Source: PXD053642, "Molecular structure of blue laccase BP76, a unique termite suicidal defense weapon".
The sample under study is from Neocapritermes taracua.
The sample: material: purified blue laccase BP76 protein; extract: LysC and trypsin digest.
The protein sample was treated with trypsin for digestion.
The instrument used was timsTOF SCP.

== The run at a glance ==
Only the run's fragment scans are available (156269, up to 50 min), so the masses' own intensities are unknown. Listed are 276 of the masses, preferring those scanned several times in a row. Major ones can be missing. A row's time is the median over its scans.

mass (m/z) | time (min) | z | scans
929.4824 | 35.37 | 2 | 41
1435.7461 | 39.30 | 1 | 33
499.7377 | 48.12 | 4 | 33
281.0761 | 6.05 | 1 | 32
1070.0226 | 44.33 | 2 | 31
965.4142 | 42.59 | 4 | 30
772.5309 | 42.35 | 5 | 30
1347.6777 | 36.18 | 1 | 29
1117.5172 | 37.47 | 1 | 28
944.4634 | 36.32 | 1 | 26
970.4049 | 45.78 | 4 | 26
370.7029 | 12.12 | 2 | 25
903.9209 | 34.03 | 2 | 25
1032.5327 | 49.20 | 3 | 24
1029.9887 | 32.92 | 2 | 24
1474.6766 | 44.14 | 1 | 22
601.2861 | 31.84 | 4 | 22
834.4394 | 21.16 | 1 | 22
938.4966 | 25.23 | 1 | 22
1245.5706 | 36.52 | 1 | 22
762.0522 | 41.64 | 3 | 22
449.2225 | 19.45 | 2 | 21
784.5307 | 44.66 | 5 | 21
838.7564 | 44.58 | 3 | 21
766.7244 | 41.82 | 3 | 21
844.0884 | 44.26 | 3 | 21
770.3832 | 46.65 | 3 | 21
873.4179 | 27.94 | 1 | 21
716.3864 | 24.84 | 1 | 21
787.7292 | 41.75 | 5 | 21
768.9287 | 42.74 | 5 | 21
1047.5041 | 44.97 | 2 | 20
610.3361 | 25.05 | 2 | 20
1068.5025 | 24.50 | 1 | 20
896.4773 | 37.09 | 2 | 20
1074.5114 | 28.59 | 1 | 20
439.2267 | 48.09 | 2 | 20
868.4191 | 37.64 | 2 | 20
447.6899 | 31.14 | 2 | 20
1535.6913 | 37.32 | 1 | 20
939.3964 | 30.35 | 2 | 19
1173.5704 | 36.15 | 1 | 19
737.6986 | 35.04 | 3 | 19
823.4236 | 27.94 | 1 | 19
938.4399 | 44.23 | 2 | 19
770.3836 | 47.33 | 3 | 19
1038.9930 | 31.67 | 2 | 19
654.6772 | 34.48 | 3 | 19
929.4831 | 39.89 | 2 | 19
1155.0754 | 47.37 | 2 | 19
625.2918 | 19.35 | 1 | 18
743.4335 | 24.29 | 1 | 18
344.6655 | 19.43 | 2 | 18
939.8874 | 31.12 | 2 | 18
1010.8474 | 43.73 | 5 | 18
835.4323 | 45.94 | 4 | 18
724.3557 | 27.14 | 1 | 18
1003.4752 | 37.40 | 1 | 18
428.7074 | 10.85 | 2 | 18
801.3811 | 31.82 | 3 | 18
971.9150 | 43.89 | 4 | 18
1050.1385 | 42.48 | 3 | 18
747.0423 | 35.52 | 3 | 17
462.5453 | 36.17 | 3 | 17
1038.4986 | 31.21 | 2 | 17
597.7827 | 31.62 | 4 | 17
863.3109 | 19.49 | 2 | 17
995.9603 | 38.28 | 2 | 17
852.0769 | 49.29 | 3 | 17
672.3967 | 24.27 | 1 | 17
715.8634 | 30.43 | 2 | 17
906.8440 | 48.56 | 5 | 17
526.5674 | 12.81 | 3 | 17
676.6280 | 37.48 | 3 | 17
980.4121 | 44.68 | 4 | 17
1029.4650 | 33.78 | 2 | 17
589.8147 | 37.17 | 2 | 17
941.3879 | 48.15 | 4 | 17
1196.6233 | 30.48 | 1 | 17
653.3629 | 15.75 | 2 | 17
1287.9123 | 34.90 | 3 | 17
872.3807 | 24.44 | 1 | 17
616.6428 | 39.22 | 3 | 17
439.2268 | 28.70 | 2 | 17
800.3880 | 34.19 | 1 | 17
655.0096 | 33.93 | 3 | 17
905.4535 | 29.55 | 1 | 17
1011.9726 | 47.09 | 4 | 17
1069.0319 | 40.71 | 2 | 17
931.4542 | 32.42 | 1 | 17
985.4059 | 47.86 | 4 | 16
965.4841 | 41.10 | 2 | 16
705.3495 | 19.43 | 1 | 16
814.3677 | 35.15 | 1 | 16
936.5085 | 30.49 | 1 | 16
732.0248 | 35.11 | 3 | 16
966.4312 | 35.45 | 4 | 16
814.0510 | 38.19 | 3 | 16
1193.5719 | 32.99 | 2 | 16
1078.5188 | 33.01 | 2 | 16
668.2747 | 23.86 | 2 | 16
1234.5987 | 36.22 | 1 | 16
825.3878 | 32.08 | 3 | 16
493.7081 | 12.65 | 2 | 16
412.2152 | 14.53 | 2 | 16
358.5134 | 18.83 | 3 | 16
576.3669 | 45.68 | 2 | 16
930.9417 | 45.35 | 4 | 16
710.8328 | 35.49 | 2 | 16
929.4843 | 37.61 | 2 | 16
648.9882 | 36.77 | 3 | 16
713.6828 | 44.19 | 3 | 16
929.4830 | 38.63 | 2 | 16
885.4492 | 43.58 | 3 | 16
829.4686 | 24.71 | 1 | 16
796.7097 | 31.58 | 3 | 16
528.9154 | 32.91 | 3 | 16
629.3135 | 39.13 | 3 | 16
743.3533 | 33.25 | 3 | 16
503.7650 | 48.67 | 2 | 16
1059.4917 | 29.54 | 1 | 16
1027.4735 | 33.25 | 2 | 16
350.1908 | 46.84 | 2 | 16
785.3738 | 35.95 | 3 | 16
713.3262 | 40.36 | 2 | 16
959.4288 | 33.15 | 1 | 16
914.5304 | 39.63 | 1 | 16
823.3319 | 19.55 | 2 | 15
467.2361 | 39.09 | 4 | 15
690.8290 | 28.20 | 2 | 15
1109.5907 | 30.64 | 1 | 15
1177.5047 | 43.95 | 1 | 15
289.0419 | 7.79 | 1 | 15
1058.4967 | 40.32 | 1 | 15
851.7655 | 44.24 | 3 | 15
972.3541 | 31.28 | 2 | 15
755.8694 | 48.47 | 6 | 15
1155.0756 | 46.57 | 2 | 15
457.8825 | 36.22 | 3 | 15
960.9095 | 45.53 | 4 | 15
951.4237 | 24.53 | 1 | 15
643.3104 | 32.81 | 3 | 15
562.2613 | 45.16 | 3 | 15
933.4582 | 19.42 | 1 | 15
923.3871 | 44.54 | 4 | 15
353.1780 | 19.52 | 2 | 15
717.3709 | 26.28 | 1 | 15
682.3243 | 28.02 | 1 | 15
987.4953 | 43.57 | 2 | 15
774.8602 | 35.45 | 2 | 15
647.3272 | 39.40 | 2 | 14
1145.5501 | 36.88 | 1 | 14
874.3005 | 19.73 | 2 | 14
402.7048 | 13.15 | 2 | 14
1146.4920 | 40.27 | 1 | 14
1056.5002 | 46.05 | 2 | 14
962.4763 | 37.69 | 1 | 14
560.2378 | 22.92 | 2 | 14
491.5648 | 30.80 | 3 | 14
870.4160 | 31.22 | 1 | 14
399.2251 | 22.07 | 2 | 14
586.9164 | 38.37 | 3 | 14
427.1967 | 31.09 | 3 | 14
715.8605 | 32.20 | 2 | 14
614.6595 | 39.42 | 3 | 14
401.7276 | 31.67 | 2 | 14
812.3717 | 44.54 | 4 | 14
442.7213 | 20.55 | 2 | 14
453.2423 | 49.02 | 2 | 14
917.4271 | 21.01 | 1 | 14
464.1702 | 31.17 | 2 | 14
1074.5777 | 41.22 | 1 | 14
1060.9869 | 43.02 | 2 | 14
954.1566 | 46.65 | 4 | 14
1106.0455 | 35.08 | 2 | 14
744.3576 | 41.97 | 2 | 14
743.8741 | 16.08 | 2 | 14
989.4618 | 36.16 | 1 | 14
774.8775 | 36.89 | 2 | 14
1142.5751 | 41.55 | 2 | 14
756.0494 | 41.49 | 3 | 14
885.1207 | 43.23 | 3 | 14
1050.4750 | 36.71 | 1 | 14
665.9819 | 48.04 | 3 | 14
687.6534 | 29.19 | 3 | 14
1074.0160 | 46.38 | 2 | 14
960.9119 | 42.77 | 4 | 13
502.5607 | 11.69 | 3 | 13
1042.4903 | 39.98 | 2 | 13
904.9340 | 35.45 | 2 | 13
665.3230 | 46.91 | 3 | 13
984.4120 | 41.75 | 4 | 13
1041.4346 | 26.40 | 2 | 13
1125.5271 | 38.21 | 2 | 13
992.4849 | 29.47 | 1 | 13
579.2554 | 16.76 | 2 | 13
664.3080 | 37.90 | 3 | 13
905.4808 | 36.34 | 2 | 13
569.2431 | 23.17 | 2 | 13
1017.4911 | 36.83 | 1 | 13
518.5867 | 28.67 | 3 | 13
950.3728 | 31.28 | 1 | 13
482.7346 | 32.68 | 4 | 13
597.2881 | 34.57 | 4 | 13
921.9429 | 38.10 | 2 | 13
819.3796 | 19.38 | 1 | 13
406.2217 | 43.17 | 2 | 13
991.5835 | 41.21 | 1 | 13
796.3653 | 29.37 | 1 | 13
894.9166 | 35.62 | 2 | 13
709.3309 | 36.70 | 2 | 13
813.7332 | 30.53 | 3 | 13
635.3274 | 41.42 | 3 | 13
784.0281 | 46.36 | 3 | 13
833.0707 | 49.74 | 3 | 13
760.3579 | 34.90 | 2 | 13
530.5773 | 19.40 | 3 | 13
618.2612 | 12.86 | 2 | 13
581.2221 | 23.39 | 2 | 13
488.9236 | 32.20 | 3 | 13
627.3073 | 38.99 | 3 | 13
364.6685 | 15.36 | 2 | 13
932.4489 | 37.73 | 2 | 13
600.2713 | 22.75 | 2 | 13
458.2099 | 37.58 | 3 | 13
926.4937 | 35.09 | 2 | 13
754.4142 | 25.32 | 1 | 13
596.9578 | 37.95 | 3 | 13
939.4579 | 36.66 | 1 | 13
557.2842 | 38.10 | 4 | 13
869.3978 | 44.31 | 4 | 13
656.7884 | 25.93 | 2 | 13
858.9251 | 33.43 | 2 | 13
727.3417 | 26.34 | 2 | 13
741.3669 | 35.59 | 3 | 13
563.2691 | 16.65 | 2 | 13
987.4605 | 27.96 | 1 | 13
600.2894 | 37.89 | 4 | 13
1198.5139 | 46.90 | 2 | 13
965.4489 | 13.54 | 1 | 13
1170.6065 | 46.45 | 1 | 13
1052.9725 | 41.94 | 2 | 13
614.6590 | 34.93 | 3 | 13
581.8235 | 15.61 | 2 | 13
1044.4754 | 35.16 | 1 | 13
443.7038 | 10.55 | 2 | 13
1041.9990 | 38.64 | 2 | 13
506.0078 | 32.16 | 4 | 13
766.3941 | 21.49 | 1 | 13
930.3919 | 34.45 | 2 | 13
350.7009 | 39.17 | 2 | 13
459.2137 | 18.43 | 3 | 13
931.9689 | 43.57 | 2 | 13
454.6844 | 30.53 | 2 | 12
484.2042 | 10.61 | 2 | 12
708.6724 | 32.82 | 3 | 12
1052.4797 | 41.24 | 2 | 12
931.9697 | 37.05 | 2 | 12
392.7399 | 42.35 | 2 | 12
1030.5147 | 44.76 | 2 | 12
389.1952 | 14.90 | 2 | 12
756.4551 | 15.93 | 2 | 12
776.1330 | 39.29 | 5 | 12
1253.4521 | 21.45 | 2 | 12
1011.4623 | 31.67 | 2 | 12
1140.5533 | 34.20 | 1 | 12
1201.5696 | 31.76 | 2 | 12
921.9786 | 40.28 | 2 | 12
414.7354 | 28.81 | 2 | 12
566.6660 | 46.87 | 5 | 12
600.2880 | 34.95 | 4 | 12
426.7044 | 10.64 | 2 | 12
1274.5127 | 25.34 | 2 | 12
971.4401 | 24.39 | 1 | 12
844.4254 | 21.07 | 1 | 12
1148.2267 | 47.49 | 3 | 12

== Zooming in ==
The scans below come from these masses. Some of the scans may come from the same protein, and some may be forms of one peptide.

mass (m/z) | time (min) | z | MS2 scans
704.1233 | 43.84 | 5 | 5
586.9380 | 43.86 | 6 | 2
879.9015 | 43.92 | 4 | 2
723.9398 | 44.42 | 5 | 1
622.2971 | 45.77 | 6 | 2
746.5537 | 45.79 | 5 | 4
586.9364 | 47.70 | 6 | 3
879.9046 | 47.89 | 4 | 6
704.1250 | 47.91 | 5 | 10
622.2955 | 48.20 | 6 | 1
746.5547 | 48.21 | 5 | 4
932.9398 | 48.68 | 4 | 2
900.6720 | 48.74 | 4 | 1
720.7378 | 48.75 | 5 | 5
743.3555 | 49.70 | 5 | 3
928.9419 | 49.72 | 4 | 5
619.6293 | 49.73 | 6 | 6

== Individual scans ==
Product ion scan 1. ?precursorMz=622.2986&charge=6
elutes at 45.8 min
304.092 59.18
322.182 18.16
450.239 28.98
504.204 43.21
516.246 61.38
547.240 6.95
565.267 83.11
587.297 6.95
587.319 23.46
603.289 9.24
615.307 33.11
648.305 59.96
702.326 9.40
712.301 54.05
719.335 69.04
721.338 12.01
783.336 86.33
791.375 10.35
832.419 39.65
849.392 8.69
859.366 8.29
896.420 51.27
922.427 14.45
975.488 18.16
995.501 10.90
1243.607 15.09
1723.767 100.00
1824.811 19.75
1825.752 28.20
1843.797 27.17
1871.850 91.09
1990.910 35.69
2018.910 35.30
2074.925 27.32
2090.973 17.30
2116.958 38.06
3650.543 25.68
Top hit: IVMGDVTPASDLHHPFHLHGYDFFVIAM(ox)DQFR, 0.90
Protein: Laccase BP76 (A0A0S3AND7, Neocapritermes taracua)
Peak identities: 322.182 y2, 450.239 y3, 565.267 y4, 712.301 y5, 783.336 y6, 896.420 y7, 995.501 y8, 516.246 b5, 615.307 b6, 721.338 b20+++, 648.305 y5-CH4SO, 719.335 y6-CH4SO, 832.419 y7-CH4SO, 975.488 b18-H2O++, 587.319 a6, 304.092 MGD internal

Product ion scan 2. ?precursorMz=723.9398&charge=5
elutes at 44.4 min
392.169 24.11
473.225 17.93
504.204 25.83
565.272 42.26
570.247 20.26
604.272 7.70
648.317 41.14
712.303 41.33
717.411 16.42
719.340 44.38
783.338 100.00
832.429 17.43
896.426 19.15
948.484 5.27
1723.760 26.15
Relative to scan 1, this peptide measures about 113.09 Da lighter. Shared peaks include that scan's y4, y5, y6 and y7.
Top hit: VMGDVTPASDLHHPFHLHGYDFFVIAM(ox)DQFR, 0.60
Protein: Laccase BP76 (A0A0S3AND7, Neocapritermes taracua), if the peptide is right
Peak identities: 565.272 y4, 712.303 y5, 783.338 y6, 392.169 y6++, 896.426 y7, 719.340 y6-CH4SO, 832.429 y7-CH4SO, 1723.760 b16-H2O

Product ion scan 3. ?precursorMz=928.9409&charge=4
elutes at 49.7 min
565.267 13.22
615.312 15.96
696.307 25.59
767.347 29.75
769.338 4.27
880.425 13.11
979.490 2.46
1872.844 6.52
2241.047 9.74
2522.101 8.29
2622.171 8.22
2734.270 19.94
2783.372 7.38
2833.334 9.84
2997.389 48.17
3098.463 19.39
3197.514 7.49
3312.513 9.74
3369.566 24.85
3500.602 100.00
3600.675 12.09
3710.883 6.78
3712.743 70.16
Against scan 1, this peptide measures about 16.01 Da lighter. Shared peaks include that scan's b6 and y4. Shifted by that mass: that scan's y7 to 880.425, y8 to 979.490.
Top hit: IVMGDVTPASDLHHPFHLHGYDFFVIAMDQFR, 0.90
Protein: Laccase BP76 (A0A0S3AND7, Neocapritermes taracua)
Peak identities: 565.267 y4, 696.307 y5, 767.347 y6, 880.425 y7, 979.490 y8, 2997.389 y25, 3098.463 y26, 3197.514 y27, 3312.513 y28, 3369.566 y29, 3500.602 y30, 615.312 b6, 2734.270 b24, 2833.334 b25, 3712.743 parent

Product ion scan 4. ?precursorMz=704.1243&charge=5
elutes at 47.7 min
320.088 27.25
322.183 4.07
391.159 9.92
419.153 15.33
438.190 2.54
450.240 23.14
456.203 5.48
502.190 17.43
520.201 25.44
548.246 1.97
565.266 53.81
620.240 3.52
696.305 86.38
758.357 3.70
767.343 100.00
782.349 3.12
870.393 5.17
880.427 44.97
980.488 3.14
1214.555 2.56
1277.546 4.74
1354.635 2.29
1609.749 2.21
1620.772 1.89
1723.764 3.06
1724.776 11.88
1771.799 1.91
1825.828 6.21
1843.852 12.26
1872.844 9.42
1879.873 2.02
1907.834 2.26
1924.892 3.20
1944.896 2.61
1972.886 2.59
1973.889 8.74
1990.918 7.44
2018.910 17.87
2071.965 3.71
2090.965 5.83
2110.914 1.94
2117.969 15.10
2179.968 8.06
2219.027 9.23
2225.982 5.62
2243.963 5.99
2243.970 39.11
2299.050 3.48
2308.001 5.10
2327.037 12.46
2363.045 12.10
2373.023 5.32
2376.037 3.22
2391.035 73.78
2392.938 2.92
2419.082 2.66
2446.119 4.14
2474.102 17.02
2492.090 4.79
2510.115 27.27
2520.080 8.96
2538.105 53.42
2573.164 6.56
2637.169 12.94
Against scan 1, this peptide measures about 212.16 Da lighter. The peaks in common include that scan's y2, y3 and y4.
Top hit: M(ox)GDVTPASDLHHPFHLHGYDFFVIAMDQFR, 0.90
Protein: Laccase BP76 (A0A0S3AND7, Neocapritermes taracua)
Peak identities: 322.183 y2, 450.240 y3, 565.266 y4, 696.305 y5, 767.343 y6, 880.427 y7, 320.088 b3, 419.153 b4, 520.201 b5, 1277.546 b12, 1771.799 b16, 2243.970 b20, 2391.035 b21, 2538.105 b22, 2637.169 b23, 548.246 y4-NH3, 456.203 b5-CH4SO, 502.190 b5-H2O, 2110.914 b19-H2O, 2179.968 b20-CH4SO, 2327.037 b21-CH4SO, 2373.023 b21-H2O, 2474.102 b22-CH4SO, 2520.080 b22-H2O, 2573.164 b23-CH4SO, 391.159 a4, 2363.045 a21, 2510.115 a22

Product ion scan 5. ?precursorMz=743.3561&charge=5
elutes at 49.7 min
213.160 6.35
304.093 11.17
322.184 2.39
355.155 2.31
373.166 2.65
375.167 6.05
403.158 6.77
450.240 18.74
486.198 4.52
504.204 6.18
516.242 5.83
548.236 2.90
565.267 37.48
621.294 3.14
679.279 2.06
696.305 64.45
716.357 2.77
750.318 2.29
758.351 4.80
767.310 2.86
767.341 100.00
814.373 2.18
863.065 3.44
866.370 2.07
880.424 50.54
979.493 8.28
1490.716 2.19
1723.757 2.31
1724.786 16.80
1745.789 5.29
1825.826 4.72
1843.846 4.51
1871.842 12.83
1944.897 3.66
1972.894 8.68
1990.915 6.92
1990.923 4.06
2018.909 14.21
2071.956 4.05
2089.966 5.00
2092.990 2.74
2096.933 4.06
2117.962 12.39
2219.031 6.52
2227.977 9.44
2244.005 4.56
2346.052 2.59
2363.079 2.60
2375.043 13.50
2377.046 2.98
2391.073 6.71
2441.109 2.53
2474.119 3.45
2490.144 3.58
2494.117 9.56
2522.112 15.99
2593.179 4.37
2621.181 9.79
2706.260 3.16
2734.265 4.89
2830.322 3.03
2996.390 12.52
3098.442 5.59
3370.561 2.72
The same neutral mass as scan 3, at another charge and at about the same time. Recurring here: scan 3's b24, y4, y5, y6, y7, y8 and y26.
Top hit: IVMGDVTPASDLHHPFHLHGYDFFVIAMDQFR, 0.90
Protein: Laccase BP76 (A0A0S3AND7, Neocapritermes taracua)
Peak identities: 322.184 y2, 450.240 y3, 565.267 y4, 696.305 y5, 767.341 y6, 880.424 y7, 979.493 y8, 1745.789 y14, 3098.442 y26, 213.160 b2, 516.242 b5, 716.357 b7, 863.065 b23+++, 2734.265 b24, 548.236 y4-NH3, 679.279 y5-NH3, 750.318 y6-NH3, 375.167 y6-H2O++, 2706.260 a24, 304.093 MGD internal, 373.166 GDVT internal, 403.158 VMGD internal, 621.294 PASDLH internal

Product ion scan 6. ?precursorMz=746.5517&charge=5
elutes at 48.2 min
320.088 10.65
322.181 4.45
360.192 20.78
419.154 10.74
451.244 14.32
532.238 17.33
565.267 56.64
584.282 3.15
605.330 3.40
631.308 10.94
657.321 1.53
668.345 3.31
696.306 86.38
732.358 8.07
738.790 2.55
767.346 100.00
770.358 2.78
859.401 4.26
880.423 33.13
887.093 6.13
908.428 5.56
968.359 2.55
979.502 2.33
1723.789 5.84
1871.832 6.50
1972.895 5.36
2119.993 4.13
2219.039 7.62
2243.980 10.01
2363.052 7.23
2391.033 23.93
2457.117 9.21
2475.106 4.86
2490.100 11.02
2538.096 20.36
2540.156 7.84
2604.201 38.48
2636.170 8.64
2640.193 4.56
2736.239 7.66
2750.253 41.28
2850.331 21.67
Relative to scan 5, this peptide measures about 15.98 Da heavier. Shared peaks include scan 5's y2, y4, y5, y6, y7 and y8. Shifted by that mass: scan 5's b24 to 2750.253.
Top hit: IVM(ox)GDVTPASDLHHPFHLHGYDFFVIAMDQFR, 0.90
Protein: Laccase BP76 (A0A0S3AND7, Neocapritermes taracua)
Peak identities: 322.181 y2, 565.267 y4, 696.306 y5, 767.346 y6, 880.423 y7, 979.502 y8, 360.192 b3, 532.238 b5, 631.308 b6, 732.358 b7, 2750.253 b24, 320.088 M(ox)GD internal, 419.154 VM(ox)GD internal

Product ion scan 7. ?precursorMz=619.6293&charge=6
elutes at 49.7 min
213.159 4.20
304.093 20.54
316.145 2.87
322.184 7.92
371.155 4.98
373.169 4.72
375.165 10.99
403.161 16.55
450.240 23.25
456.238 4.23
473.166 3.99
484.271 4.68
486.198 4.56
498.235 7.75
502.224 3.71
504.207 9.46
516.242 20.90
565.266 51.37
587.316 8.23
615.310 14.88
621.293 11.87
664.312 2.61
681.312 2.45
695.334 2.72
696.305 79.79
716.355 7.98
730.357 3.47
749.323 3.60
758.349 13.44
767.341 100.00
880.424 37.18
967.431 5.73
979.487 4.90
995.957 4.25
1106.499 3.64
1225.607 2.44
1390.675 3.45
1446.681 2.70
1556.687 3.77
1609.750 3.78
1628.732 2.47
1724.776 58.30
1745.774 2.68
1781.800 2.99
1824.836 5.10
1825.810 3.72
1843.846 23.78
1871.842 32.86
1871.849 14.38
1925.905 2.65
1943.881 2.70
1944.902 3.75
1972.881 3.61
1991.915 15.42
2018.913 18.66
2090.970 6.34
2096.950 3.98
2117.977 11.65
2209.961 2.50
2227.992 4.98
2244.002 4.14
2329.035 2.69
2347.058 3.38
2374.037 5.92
The same neutral mass as scan 3, at another charge and at about the same time. The peaks in common include scan 3's b6, y4, y5, y6, y7 and y8.
Top hit: IVMGDVTPASDLHHPFHLHGYDFFVIAMDQFR, 0.90
Protein: Laccase BP76 (A0A0S3AND7, Neocapritermes taracua)
Peak identities: 322.184 y2, 450.240 y3, 565.266 y4, 696.305 y5, 767.341 y6, 880.424 y7, 979.487 y8, 1745.774 y14, 213.159 b2, 516.242 b5, 615.310 b6, 716.355 b7, 375.165 y6-H2O++, 498.235 b5-H2O, 587.316 a6, 304.093 MGD internal, 316.145 DVT internal, 371.155 PASD internal, 373.169 GDVT internal, 403.161 VMGD internal, 621.293 PASDLH internal

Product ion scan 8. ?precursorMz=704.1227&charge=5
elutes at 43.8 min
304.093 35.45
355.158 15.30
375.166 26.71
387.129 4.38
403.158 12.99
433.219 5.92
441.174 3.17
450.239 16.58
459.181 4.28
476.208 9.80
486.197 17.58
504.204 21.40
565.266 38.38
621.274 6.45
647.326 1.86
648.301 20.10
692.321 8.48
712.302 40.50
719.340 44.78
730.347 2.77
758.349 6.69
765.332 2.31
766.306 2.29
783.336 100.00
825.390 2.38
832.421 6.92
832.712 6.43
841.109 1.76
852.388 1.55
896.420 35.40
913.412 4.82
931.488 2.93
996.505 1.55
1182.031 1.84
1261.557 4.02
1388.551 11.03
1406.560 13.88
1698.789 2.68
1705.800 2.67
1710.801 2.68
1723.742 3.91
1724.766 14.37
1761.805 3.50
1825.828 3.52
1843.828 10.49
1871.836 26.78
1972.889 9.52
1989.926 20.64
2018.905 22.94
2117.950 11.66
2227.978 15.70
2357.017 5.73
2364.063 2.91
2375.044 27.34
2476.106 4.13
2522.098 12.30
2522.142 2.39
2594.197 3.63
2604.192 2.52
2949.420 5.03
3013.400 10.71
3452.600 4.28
Compared with scan 1, this peptide measures about 212.17 Da lighter. Recurring here: that scan's y3, y4, y5, y6 and y7.
Top hit: MGDVTPASDLHHPFHLHGYDFFVIAM(ox)DQFR, 0.90
Protein: Laccase BP76 (A0A0S3AND7, Neocapritermes taracua)
Peak identities: 450.239 y3, 565.266 y4, 712.302 y5, 783.336 y6, 896.420 y7, 1761.805 y14, 3013.400 y25, 304.093 b3, 403.158 b4, 504.204 b5, 1261.557 b12, 2227.978 b20, 2375.044 b21, 2522.142 b22, 433.219 y3-NH3, 648.301 y5-CH4SO, 719.340 y6-CH4SO, 765.332 y6-H2O, 766.306 y6-NH3, 832.421 y7-CH4SO, 931.488 y8-CH4SO, 486.197 b5-H2O, 2357.017 b21-H2O, 375.166 a4

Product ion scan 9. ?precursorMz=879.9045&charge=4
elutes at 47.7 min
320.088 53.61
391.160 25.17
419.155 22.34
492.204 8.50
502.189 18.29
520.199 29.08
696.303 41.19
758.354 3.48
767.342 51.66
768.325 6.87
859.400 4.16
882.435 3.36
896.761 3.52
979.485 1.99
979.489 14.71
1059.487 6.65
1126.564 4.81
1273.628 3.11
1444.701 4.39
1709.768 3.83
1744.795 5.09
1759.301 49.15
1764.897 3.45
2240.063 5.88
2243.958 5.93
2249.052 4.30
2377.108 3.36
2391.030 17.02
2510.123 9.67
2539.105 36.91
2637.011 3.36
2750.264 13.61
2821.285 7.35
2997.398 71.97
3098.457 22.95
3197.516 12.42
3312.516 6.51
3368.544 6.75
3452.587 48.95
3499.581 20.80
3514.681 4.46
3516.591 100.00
The same neutral mass as scan 4, at another charge and at about the same time. Shared peaks include scan 4's b3, b4, b5, b20, b21, y5 and y6.
Top hit: M(ox)GDVTPASDLHHPFHLHGYDFFVIAMDQFR, 0.90
Protein: Laccase BP76 (A0A0S3AND7, Neocapritermes taracua)
Peak identities: 696.303 y5, 767.342 y6, 979.489 y8, 1126.564 y9, 1273.628 y10, 2240.063 y18, 2377.108 y19, 2997.398 y25, 3098.457 y26, 3197.516 y27, 3312.516 y28, 320.088 b3, 419.155 b4, 520.199 b5, 2243.958 b20, 2391.030 b21, 2750.264 b24, 2821.285 b25, 502.189 b5-H2O, 391.160 a4, 492.204 a5, 3516.591 parent

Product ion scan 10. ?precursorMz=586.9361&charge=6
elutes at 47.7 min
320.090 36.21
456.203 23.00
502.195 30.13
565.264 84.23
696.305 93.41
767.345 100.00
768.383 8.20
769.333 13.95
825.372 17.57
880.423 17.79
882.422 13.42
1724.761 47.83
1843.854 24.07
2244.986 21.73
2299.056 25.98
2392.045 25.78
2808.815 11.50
Same neutral mass as scan 4, at another charge and at about the same time. The peaks in common include scan 4's b3, y4, y5, y6 and y7.
Top hit: M(ox)GDVTPASDLHHPFHLHGYDFFVIAMDQFR, 0.60
Protein: Laccase BP76 (A0A0S3AND7, Neocapritermes taracua), if the peptide is right
Peak identities: 565.264 y4, 696.305 y5, 767.345 y6, 880.423 y7, 320.090 b3, 456.203 b5-CH4SO, 502.195 b5-H2O

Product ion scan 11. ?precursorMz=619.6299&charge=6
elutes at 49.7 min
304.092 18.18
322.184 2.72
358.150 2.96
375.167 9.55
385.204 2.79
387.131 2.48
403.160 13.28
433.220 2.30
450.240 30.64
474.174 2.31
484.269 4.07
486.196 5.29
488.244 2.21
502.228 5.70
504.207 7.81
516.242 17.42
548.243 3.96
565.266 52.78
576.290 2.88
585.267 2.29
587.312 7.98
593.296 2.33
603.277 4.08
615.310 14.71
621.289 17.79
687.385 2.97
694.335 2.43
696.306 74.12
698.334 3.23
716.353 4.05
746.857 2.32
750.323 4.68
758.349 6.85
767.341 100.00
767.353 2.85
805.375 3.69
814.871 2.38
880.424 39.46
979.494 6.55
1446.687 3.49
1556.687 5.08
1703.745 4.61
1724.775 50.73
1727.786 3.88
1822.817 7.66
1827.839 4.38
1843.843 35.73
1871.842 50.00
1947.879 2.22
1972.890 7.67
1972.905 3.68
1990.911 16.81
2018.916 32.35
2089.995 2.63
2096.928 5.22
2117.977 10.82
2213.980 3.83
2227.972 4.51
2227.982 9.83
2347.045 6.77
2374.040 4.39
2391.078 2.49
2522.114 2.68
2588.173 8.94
Same neutral mass as scan 3, in a different charge state and at about the same time. Recurring here: that scan's b6, y4, y5, y6, y7 and y8.
Top hit: IVMGDVTPASDLHHPFHLHGYDFFVIAMDQFR, 0.90
Protein: Laccase BP76 (A0A0S3AND7, Neocapritermes taracua)
Peak identities: 322.184 y2, 450.240 y3, 565.266 y4, 696.306 y5, 767.341 y6, 880.424 y7, 979.494 y8, 516.242 b5, 615.310 b6, 716.353 b7, 548.243 y4-NH3, 375.167 y6-H2O++, 767.353 y12-H2O++, 1727.786 y14-H2O, 488.244 a5, 587.312 a6, 304.092 MGD internal, 358.150 HGY internal, 403.160 VMGD internal, 621.289 PASDLH internal

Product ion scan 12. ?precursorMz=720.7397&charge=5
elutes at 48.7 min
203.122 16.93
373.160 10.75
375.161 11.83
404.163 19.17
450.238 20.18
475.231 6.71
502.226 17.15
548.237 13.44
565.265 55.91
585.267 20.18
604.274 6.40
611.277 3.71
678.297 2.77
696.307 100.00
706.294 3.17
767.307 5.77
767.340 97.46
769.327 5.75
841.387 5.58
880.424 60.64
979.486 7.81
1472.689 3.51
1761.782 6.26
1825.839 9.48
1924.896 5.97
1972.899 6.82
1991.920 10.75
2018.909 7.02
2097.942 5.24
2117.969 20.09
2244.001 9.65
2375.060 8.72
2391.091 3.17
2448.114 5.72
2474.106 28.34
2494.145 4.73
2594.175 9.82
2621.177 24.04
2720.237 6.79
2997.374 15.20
Relative to scan 7, this peptide measures about 113.07 Da lighter. Recurring here: that scan's y3, y4, y5, y6, y7 and y8.
Top hit: VMGDVTPASDLHHPFHLHGYDFFVIAMDQFR, 0.90
Protein: Laccase BP76 (A0A0S3AND7, Neocapritermes taracua)
Peak identities: 450.238 y3, 565.265 y4, 696.307 y5, 767.340 y6, 880.424 y7, 979.486 y8, 2997.374 y25, 502.226 b5, 1991.920 b18, 2474.106 b22, 2621.177 b23, 2720.237 b24, 548.237 y4-NH3, 678.297 y5-H2O, 375.161 y6-H2O++, 585.267 b6-H2O, 203.122 a2

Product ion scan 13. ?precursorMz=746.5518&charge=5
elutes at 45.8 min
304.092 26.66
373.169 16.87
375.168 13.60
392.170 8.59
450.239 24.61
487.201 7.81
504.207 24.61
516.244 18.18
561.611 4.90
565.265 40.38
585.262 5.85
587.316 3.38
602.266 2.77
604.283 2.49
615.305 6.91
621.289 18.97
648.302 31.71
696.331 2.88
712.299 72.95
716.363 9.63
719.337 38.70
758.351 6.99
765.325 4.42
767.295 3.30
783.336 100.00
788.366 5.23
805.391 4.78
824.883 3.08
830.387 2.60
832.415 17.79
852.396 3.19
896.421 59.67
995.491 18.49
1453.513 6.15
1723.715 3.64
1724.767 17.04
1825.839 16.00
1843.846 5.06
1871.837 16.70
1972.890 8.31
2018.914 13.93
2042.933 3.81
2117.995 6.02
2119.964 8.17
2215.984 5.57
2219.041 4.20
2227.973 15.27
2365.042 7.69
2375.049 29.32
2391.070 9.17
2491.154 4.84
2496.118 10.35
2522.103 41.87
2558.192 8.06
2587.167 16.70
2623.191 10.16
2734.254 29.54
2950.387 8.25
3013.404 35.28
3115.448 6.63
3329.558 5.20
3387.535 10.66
The same neutral mass as scan 1, in a different charge state and at about the same time. Recurring here: scan 1's b5, b6, y3, y4, y5, y6, y7 and y8.
Top hit: IVMGDVTPASDLHHPFHLHGYDFFVIAM(ox)DQFR, 0.90
Protein: Laccase BP76 (A0A0S3AND7, Neocapritermes taracua)
Peak identities: 450.239 y3, 565.265 y4, 712.299 y5, 783.336 y6, 392.170 y6++, 896.421 y7, 995.491 y8, 3013.404 y25, 516.244 b5, 615.305 b6, 716.363 b7, 2587.167 b23, 2734.254 b24, 648.302 y5-CH4SO, 719.337 y6-CH4SO, 765.325 y6-H2O, 2375.049 y19-H2O, 587.316 a6, 304.092 MGD internal, 373.169 GDVT internal, 621.289 PASDLH internal

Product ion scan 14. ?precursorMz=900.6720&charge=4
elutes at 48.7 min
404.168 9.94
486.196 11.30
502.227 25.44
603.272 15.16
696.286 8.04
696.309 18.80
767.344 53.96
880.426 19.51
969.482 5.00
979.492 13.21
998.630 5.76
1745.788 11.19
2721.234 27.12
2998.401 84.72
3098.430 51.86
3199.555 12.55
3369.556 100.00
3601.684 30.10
The same neutral mass as scan 12, at another charge and at about the same time. Recurring here: that scan's b5, y5, y6, y7 and y8.
Top hit: VMGDVTPASDLHHPFHLHGYDFFVIAMDQFR, 0.90
Protein: Laccase BP76 (A0A0S3AND7, Neocapritermes taracua)
Peak identities: 696.309 y5, 767.344 y6, 880.426 y7, 979.492 y8, 1745.788 y14, 3098.430 y26, 3369.556 y29, 502.227 b5, 603.272 b6

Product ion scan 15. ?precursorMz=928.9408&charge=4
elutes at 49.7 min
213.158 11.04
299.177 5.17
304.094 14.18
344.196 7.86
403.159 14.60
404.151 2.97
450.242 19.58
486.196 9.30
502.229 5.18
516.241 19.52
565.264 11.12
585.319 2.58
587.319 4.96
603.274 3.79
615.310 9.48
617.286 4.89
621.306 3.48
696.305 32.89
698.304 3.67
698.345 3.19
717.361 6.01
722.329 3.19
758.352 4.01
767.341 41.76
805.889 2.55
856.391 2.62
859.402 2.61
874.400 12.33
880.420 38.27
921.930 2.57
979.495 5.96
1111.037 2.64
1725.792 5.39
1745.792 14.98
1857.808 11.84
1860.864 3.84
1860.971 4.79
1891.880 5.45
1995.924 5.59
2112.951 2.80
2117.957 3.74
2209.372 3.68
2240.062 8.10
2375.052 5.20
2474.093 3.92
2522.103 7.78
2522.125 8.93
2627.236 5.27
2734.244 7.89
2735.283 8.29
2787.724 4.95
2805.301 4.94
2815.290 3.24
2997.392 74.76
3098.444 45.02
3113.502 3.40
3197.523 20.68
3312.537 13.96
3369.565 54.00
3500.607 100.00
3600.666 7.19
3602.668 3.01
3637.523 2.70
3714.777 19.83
Same precursor as scan 3 and at about the same time. Recurring here: that scan's y7, y8, y25, y26, y27, y28, y29 and y30.
Top hit: IVMGDVTPASDLHHPFHLHGYDFFVIAMDQFR, 0.99
Protein: Laccase BP76 (A0A0S3AND7, Neocapritermes taracua)
Peak identities: 450.242 y3, 565.264 y4, 696.305 y5, 767.341 y6, 880.420 y7, 979.495 y8, 1745.792 y14, 1995.924 y16, 2240.062 y18, 2627.236 y21, 2997.392 y25, 3098.444 y26, 3197.523 y27, 3312.537 y28, 3369.565 y29, 3500.607 y30, 213.158 b2, 344.196 b3, 516.241 b5, 615.310 b6, 859.402 b16++, 2734.244 b24, 698.345 b7-H2O, 2815.290 b25-H2O, 587.319 a6, 304.094 MGD internal, 403.159 VMGD internal

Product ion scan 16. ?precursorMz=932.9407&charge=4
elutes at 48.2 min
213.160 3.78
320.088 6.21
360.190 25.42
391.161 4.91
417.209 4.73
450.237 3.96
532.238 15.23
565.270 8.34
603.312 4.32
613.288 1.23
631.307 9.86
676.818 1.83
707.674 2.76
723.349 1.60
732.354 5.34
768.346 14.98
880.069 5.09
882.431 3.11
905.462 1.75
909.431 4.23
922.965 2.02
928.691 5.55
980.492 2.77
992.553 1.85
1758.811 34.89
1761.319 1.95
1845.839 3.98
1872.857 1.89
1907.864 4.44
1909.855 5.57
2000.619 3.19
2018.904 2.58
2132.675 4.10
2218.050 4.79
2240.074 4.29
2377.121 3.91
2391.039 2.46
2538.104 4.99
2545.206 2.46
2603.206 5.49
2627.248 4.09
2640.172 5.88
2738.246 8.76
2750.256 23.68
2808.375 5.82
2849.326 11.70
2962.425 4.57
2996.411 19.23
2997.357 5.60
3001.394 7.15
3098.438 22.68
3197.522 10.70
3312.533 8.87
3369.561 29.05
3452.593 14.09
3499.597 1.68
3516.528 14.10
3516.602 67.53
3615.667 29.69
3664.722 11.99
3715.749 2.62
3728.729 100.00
The same neutral mass as scan 6, in a different charge state and at about the same time. Recurring here: scan 6's b3, b5, b6, b7, b24 and y4.
Top hit: IVM(ox)GDVTPASDLHHPFHLHGYDFFVIAMDQFR, 0.99
Protein: Laccase BP76 (A0A0S3AND7, Neocapritermes taracua)
Peak identities: 450.237 y3, 565.270 y4, 2240.074 y18, 2377.121 y19, 2627.248 y21, 2997.357 y25, 3098.438 y26, 3197.522 y27, 3312.533 y28, 3369.561 y29, 3516.602 y30, 1758.811 y30++, 3615.667 y31, 213.160 b2, 360.190 b3, 417.209 b4, 532.238 b5, 631.307 b6, 732.354 b7, 676.818 b13++, 707.674 b19+++, 2603.206 b23, 2750.256 b24, 2849.326 b25, 2962.425 b26, 3452.593 y30-CH4SO, 3499.597 y30-NH3, 613.288 b6-H2O, 882.431 b9-H2O, 603.312 a6, 928.691 parent-NH3++++, 3728.729 parent, 320.088 M(ox)GD internal, 391.161 DQF internal

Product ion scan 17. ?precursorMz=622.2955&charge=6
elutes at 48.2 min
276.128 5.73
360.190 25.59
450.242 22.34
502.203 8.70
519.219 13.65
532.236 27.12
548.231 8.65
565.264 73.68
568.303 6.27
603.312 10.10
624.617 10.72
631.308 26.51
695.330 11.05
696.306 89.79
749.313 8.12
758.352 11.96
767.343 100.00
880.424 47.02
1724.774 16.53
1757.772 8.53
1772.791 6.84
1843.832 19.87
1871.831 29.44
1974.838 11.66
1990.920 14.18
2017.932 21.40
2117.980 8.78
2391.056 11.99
The same neutral mass as scan 16, in a different charge state and at about the same time. The peaks in common include that scan's b3, b5, b6, y3 and y4.
Top hit: IVM(ox)GDVTPASDLHHPFHLHGYDFFVIAMDQFR, 0.90
Protein: Laccase BP76 (A0A0S3AND7, Neocapritermes taracua)
Peak identities: 450.242 y3, 565.264 y4, 696.306 y5, 767.343 y6, 880.424 y7, 360.190 b3, 532.236 b5, 631.308 b6, 548.231 y4-NH3, 603.312 a6

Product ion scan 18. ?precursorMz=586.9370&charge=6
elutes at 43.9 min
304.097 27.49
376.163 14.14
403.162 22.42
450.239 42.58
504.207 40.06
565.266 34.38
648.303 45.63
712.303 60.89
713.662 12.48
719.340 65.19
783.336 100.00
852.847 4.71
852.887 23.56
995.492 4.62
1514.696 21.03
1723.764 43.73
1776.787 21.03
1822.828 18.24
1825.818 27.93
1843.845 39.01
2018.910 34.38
The same neutral mass as scan 8, in a different charge state and at about the same time. Shared peaks include that scan's b3, b4, b5, y3, y4, y5 and y6.
Top hit: MGDVTPASDLHHPFHLHGYDFFVIAM(ox)DQFR, 0.90
Protein: Laccase BP76 (A0A0S3AND7, Neocapritermes taracua)
Peak identities: 450.239 y3, 565.266 y4, 712.303 y5, 783.336 y6, 995.492 y8, 304.097 b3, 403.162 b4, 504.207 b5, 648.303 y5-CH4SO, 719.340 y6-CH4SO

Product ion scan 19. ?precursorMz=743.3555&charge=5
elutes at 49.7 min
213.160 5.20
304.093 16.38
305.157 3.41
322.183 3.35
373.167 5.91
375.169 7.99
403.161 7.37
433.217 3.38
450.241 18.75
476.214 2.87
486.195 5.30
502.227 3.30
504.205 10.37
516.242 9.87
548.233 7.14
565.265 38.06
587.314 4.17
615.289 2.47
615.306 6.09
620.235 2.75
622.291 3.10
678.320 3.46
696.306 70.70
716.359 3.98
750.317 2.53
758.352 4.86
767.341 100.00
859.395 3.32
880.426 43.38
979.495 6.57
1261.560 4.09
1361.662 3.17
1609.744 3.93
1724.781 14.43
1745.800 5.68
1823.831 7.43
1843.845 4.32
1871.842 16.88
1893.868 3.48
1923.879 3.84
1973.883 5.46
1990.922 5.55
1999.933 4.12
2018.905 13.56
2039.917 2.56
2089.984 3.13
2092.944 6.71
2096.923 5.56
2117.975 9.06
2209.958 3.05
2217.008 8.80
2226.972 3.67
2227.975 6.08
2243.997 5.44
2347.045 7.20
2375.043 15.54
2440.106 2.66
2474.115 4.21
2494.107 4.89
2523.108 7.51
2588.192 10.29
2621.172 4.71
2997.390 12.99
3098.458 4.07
The same precursor as scan 5 and at about the same time. The peaks in common include that scan's y3, y4, y5, y6, y7, y8, y14 and y26.
Top hit: IVMGDVTPASDLHHPFHLHGYDFFVIAMDQFR, 0.90
Protein: Laccase BP76 (A0A0S3AND7, Neocapritermes taracua)
Peak identities: 322.183 y2, 450.241 y3, 565.265 y4, 696.306 y5, 767.341 y6, 880.426 y7, 979.495 y8, 1745.800 y14, 2997.390 y25, 3098.458 y26, 213.160 b2, 516.242 b5, 615.306 b6, 716.359 b7, 859.395 b16++, 2440.106 b22, 305.157 y2-NH3, 433.217 y3-NH3, 548.233 y4-NH3, 750.317 y6-NH3, 375.169 y6-H2O++, 587.314 a6, 304.093 MGD internal, 373.167 GDVT internal, 403.161 VMGD internal

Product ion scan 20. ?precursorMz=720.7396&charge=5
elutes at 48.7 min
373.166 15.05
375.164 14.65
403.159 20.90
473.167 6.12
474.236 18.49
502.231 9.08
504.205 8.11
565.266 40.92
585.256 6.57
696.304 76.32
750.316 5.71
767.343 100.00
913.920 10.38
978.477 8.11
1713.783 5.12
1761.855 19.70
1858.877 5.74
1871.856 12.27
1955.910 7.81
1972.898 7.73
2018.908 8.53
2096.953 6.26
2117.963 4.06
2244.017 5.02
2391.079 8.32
The same precursor as scan 12 and at about the same time. Recurring here: that scan's b5, y4, y5 and y6.
Top hit: VMGDVTPASDLHHPFHLHGYDFFVIAMDQFR, 0.60
Protein: Laccase BP76 (A0A0S3AND7, Neocapritermes taracua), if the peptide is right
Peak identities: 565.266 y4, 696.304 y5, 767.343 y6, 1858.877 y15, 403.159 b4, 502.231 b5, 750.316 y6-NH3, 375.164 y6-H2O++, 585.256 b6-H2O, 474.236 a5, 373.166 GDVT internal

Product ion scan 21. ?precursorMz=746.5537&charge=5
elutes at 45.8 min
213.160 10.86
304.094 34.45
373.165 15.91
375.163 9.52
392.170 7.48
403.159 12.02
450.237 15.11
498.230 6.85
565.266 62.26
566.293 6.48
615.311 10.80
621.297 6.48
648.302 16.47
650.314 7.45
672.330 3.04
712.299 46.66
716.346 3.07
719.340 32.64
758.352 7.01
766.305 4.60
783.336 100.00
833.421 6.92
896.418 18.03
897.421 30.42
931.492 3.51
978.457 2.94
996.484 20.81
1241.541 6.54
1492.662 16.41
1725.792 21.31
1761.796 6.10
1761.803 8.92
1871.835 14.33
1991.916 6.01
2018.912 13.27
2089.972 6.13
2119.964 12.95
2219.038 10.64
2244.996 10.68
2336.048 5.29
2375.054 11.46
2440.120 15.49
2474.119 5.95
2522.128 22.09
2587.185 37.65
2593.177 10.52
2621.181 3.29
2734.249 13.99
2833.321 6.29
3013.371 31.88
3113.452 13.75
Same precursor as scan 13 and at about the same time. Recurring here: scan 13's b24, y3, y4, y5, y6, y6++, y7 and y25.
Top hit: IVMGDVTPASDLHHPFHLHGYDFFVIAM(ox)DQFR, 0.90
Protein: Laccase BP76 (A0A0S3AND7, Neocapritermes taracua)
Peak identities: 450.237 y3, 565.266 y4, 712.299 y5, 783.336 y6, 392.170 y6++, 896.418 y7, 1761.796 y14, 3013.371 y25, 615.311 b6, 2440.120 b22, 2587.185 b23, 2734.249 b24, 2833.321 b25, 648.302 y5-CH4SO, 719.340 y6-CH4SO, 766.305 y6-NH3, 931.492 y8-CH4SO, 978.457 y8-NH3, 498.230 b5-H2O, 304.094 MGD internal, 373.165 GDVT internal, 403.159 VMGD internal

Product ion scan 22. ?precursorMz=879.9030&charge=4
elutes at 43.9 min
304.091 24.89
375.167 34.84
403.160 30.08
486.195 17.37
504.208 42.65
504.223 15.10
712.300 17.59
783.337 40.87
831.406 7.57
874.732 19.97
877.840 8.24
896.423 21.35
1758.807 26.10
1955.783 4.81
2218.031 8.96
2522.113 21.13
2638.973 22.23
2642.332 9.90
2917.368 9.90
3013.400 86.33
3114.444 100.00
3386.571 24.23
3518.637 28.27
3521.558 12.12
Same neutral mass as scan 18, at another charge and at about the same time. Recurring here: scan 18's b3, b4, b5, y5 and y6.
Top hit: MGDVTPASDLHHPFHLHGYDFFVIAM(ox)DQFR, 0.60
Protein: Laccase BP76 (A0A0S3AND7, Neocapritermes taracua), if the peptide is right
Peak identities: 712.300 y5, 783.337 y6, 896.423 y7, 3013.400 y25, 3114.444 y26, 304.091 b3, 403.160 b4, 504.208 b5, 2522.113 b22, 486.195 b5-H2O, 375.167 a4, 1758.807 parent++

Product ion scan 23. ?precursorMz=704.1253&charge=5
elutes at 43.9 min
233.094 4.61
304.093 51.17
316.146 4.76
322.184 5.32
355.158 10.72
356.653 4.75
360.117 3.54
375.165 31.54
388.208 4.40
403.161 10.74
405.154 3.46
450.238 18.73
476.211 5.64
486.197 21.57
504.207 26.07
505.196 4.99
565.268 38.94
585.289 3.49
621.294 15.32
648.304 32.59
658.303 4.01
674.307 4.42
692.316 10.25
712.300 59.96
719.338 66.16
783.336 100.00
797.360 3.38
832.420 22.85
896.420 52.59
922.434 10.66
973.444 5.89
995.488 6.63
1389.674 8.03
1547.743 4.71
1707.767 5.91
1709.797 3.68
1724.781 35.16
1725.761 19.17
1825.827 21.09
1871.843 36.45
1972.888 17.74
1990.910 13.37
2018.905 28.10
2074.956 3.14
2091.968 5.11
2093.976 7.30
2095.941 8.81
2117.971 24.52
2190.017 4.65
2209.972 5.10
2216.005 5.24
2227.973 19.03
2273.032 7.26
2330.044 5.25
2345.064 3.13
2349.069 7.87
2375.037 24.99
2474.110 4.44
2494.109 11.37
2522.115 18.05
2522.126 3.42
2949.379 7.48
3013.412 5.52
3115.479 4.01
The same precursor as scan 4, but 4 min earlier. A modification may sit on another residue here, which would move the fragments between the two sites. Shared peaks include that scan's y2, y3 and y4.
Top hit: MGDVTPASDLHHPFHLHGYDFFVIAM(ox)DQFR, 0.90
Protein: Laccase BP76 (A0A0S3AND7, Neocapritermes taracua)
Peak identities: 322.184 y2, 450.238 y3, 565.268 y4, 712.300 y5, 356.653 y5++, 783.336 y6, 896.420 y7, 995.488 y8, 3013.412 y25, 304.093 b3, 403.161 b4, 504.207 b5, 2227.973 b20, 2375.037 b21, 2522.126 b22, 648.304 y5-CH4SO, 719.338 y6-CH4SO, 832.420 y7-CH4SO, 2949.379 y25-CH4SO, 486.197 b5-H2O, 2209.972 b20-H2O, 375.165 a4, 476.211 a5, 2494.109 a22, 316.146 DVT internal, 388.208 LHH internal, 621.294 PASDLH internal

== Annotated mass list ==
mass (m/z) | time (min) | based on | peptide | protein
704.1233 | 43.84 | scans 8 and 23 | MGDVTPASDLHHPFHLHGYDFFVIAM(ox)DQFR | Laccase BP76 (A0A0S3AND7)
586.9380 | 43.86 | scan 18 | MGDVTPASDLHHPFHLHGYDFFVIAM(ox)DQFR | Laccase BP76 (A0A0S3AND7)
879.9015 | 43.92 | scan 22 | MGDVTPASDLHHPFHLHGYDFFVIAM(ox)DQFR (uncertain) | Laccase BP76 (A0A0S3AND7), if the peptide is right
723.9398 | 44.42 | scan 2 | VMGDVTPASDLHHPFHLHGYDFFVIAM(ox)DQFR (uncertain) | Laccase BP76 (A0A0S3AND7), if the peptide is right
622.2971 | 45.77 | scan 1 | IVMGDVTPASDLHHPFHLHGYDFFVIAM(ox)DQFR | Laccase BP76 (A0A0S3AND7)
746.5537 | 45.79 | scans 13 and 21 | IVMGDVTPASDLHHPFHLHGYDFFVIAM(ox)DQFR | Laccase BP76 (A0A0S3AND7)
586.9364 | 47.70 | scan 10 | M(ox)GDVTPASDLHHPFHLHGYDFFVIAMDQFR (uncertain) | Laccase BP76 (A0A0S3AND7), if the peptide is right
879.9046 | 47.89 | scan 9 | M(ox)GDVTPASDLHHPFHLHGYDFFVIAMDQFR | Laccase BP76 (A0A0S3AND7)
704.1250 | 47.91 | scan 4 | M(ox)GDVTPASDLHHPFHLHGYDFFVIAMDQFR | Laccase BP76 (A0A0S3AND7)
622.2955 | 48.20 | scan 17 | IVM(ox)GDVTPASDLHHPFHLHGYDFFVIAMDQFR | Laccase BP76 (A0A0S3AND7)
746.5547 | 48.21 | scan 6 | IVM(ox)GDVTPASDLHHPFHLHGYDFFVIAMDQFR | Laccase BP76 (A0A0S3AND7)
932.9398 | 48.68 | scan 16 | IVM(ox)GDVTPASDLHHPFHLHGYDFFVIAMDQFR | Laccase BP76 (A0A0S3AND7)
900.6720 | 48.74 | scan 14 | VMGDVTPASDLHHPFHLHGYDFFVIAMDQFR | Laccase BP76 (A0A0S3AND7)
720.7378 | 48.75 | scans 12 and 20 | VMGDVTPASDLHHPFHLHGYDFFVIAMDQFR | Laccase BP76 (A0A0S3AND7)
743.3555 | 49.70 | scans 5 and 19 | IVMGDVTPASDLHHPFHLHGYDFFVIAMDQFR | Laccase BP76 (A0A0S3AND7)
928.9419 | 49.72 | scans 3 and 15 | IVMGDVTPASDLHHPFHLHGYDFFVIAMDQFR | Laccase BP76 (A0A0S3AND7)
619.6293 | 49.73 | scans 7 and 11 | IVMGDVTPASDLHHPFHLHGYDFFVIAMDQFR | Laccase BP76 (A0A0S3AND7)

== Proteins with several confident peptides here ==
- Scans 1, 3, 4, 5, 6, 7, 8, 9, 11, 12, 13, 14, 15, 16, 17, 18, 19, 21 and 23: 3 peptides of Laccase BP76 (A0A0S3AND7, Neocapritermes taracua). These scans cover residues 530-561 of its 657 residues. Scans 2, 10, 20 and 22 may belong here too.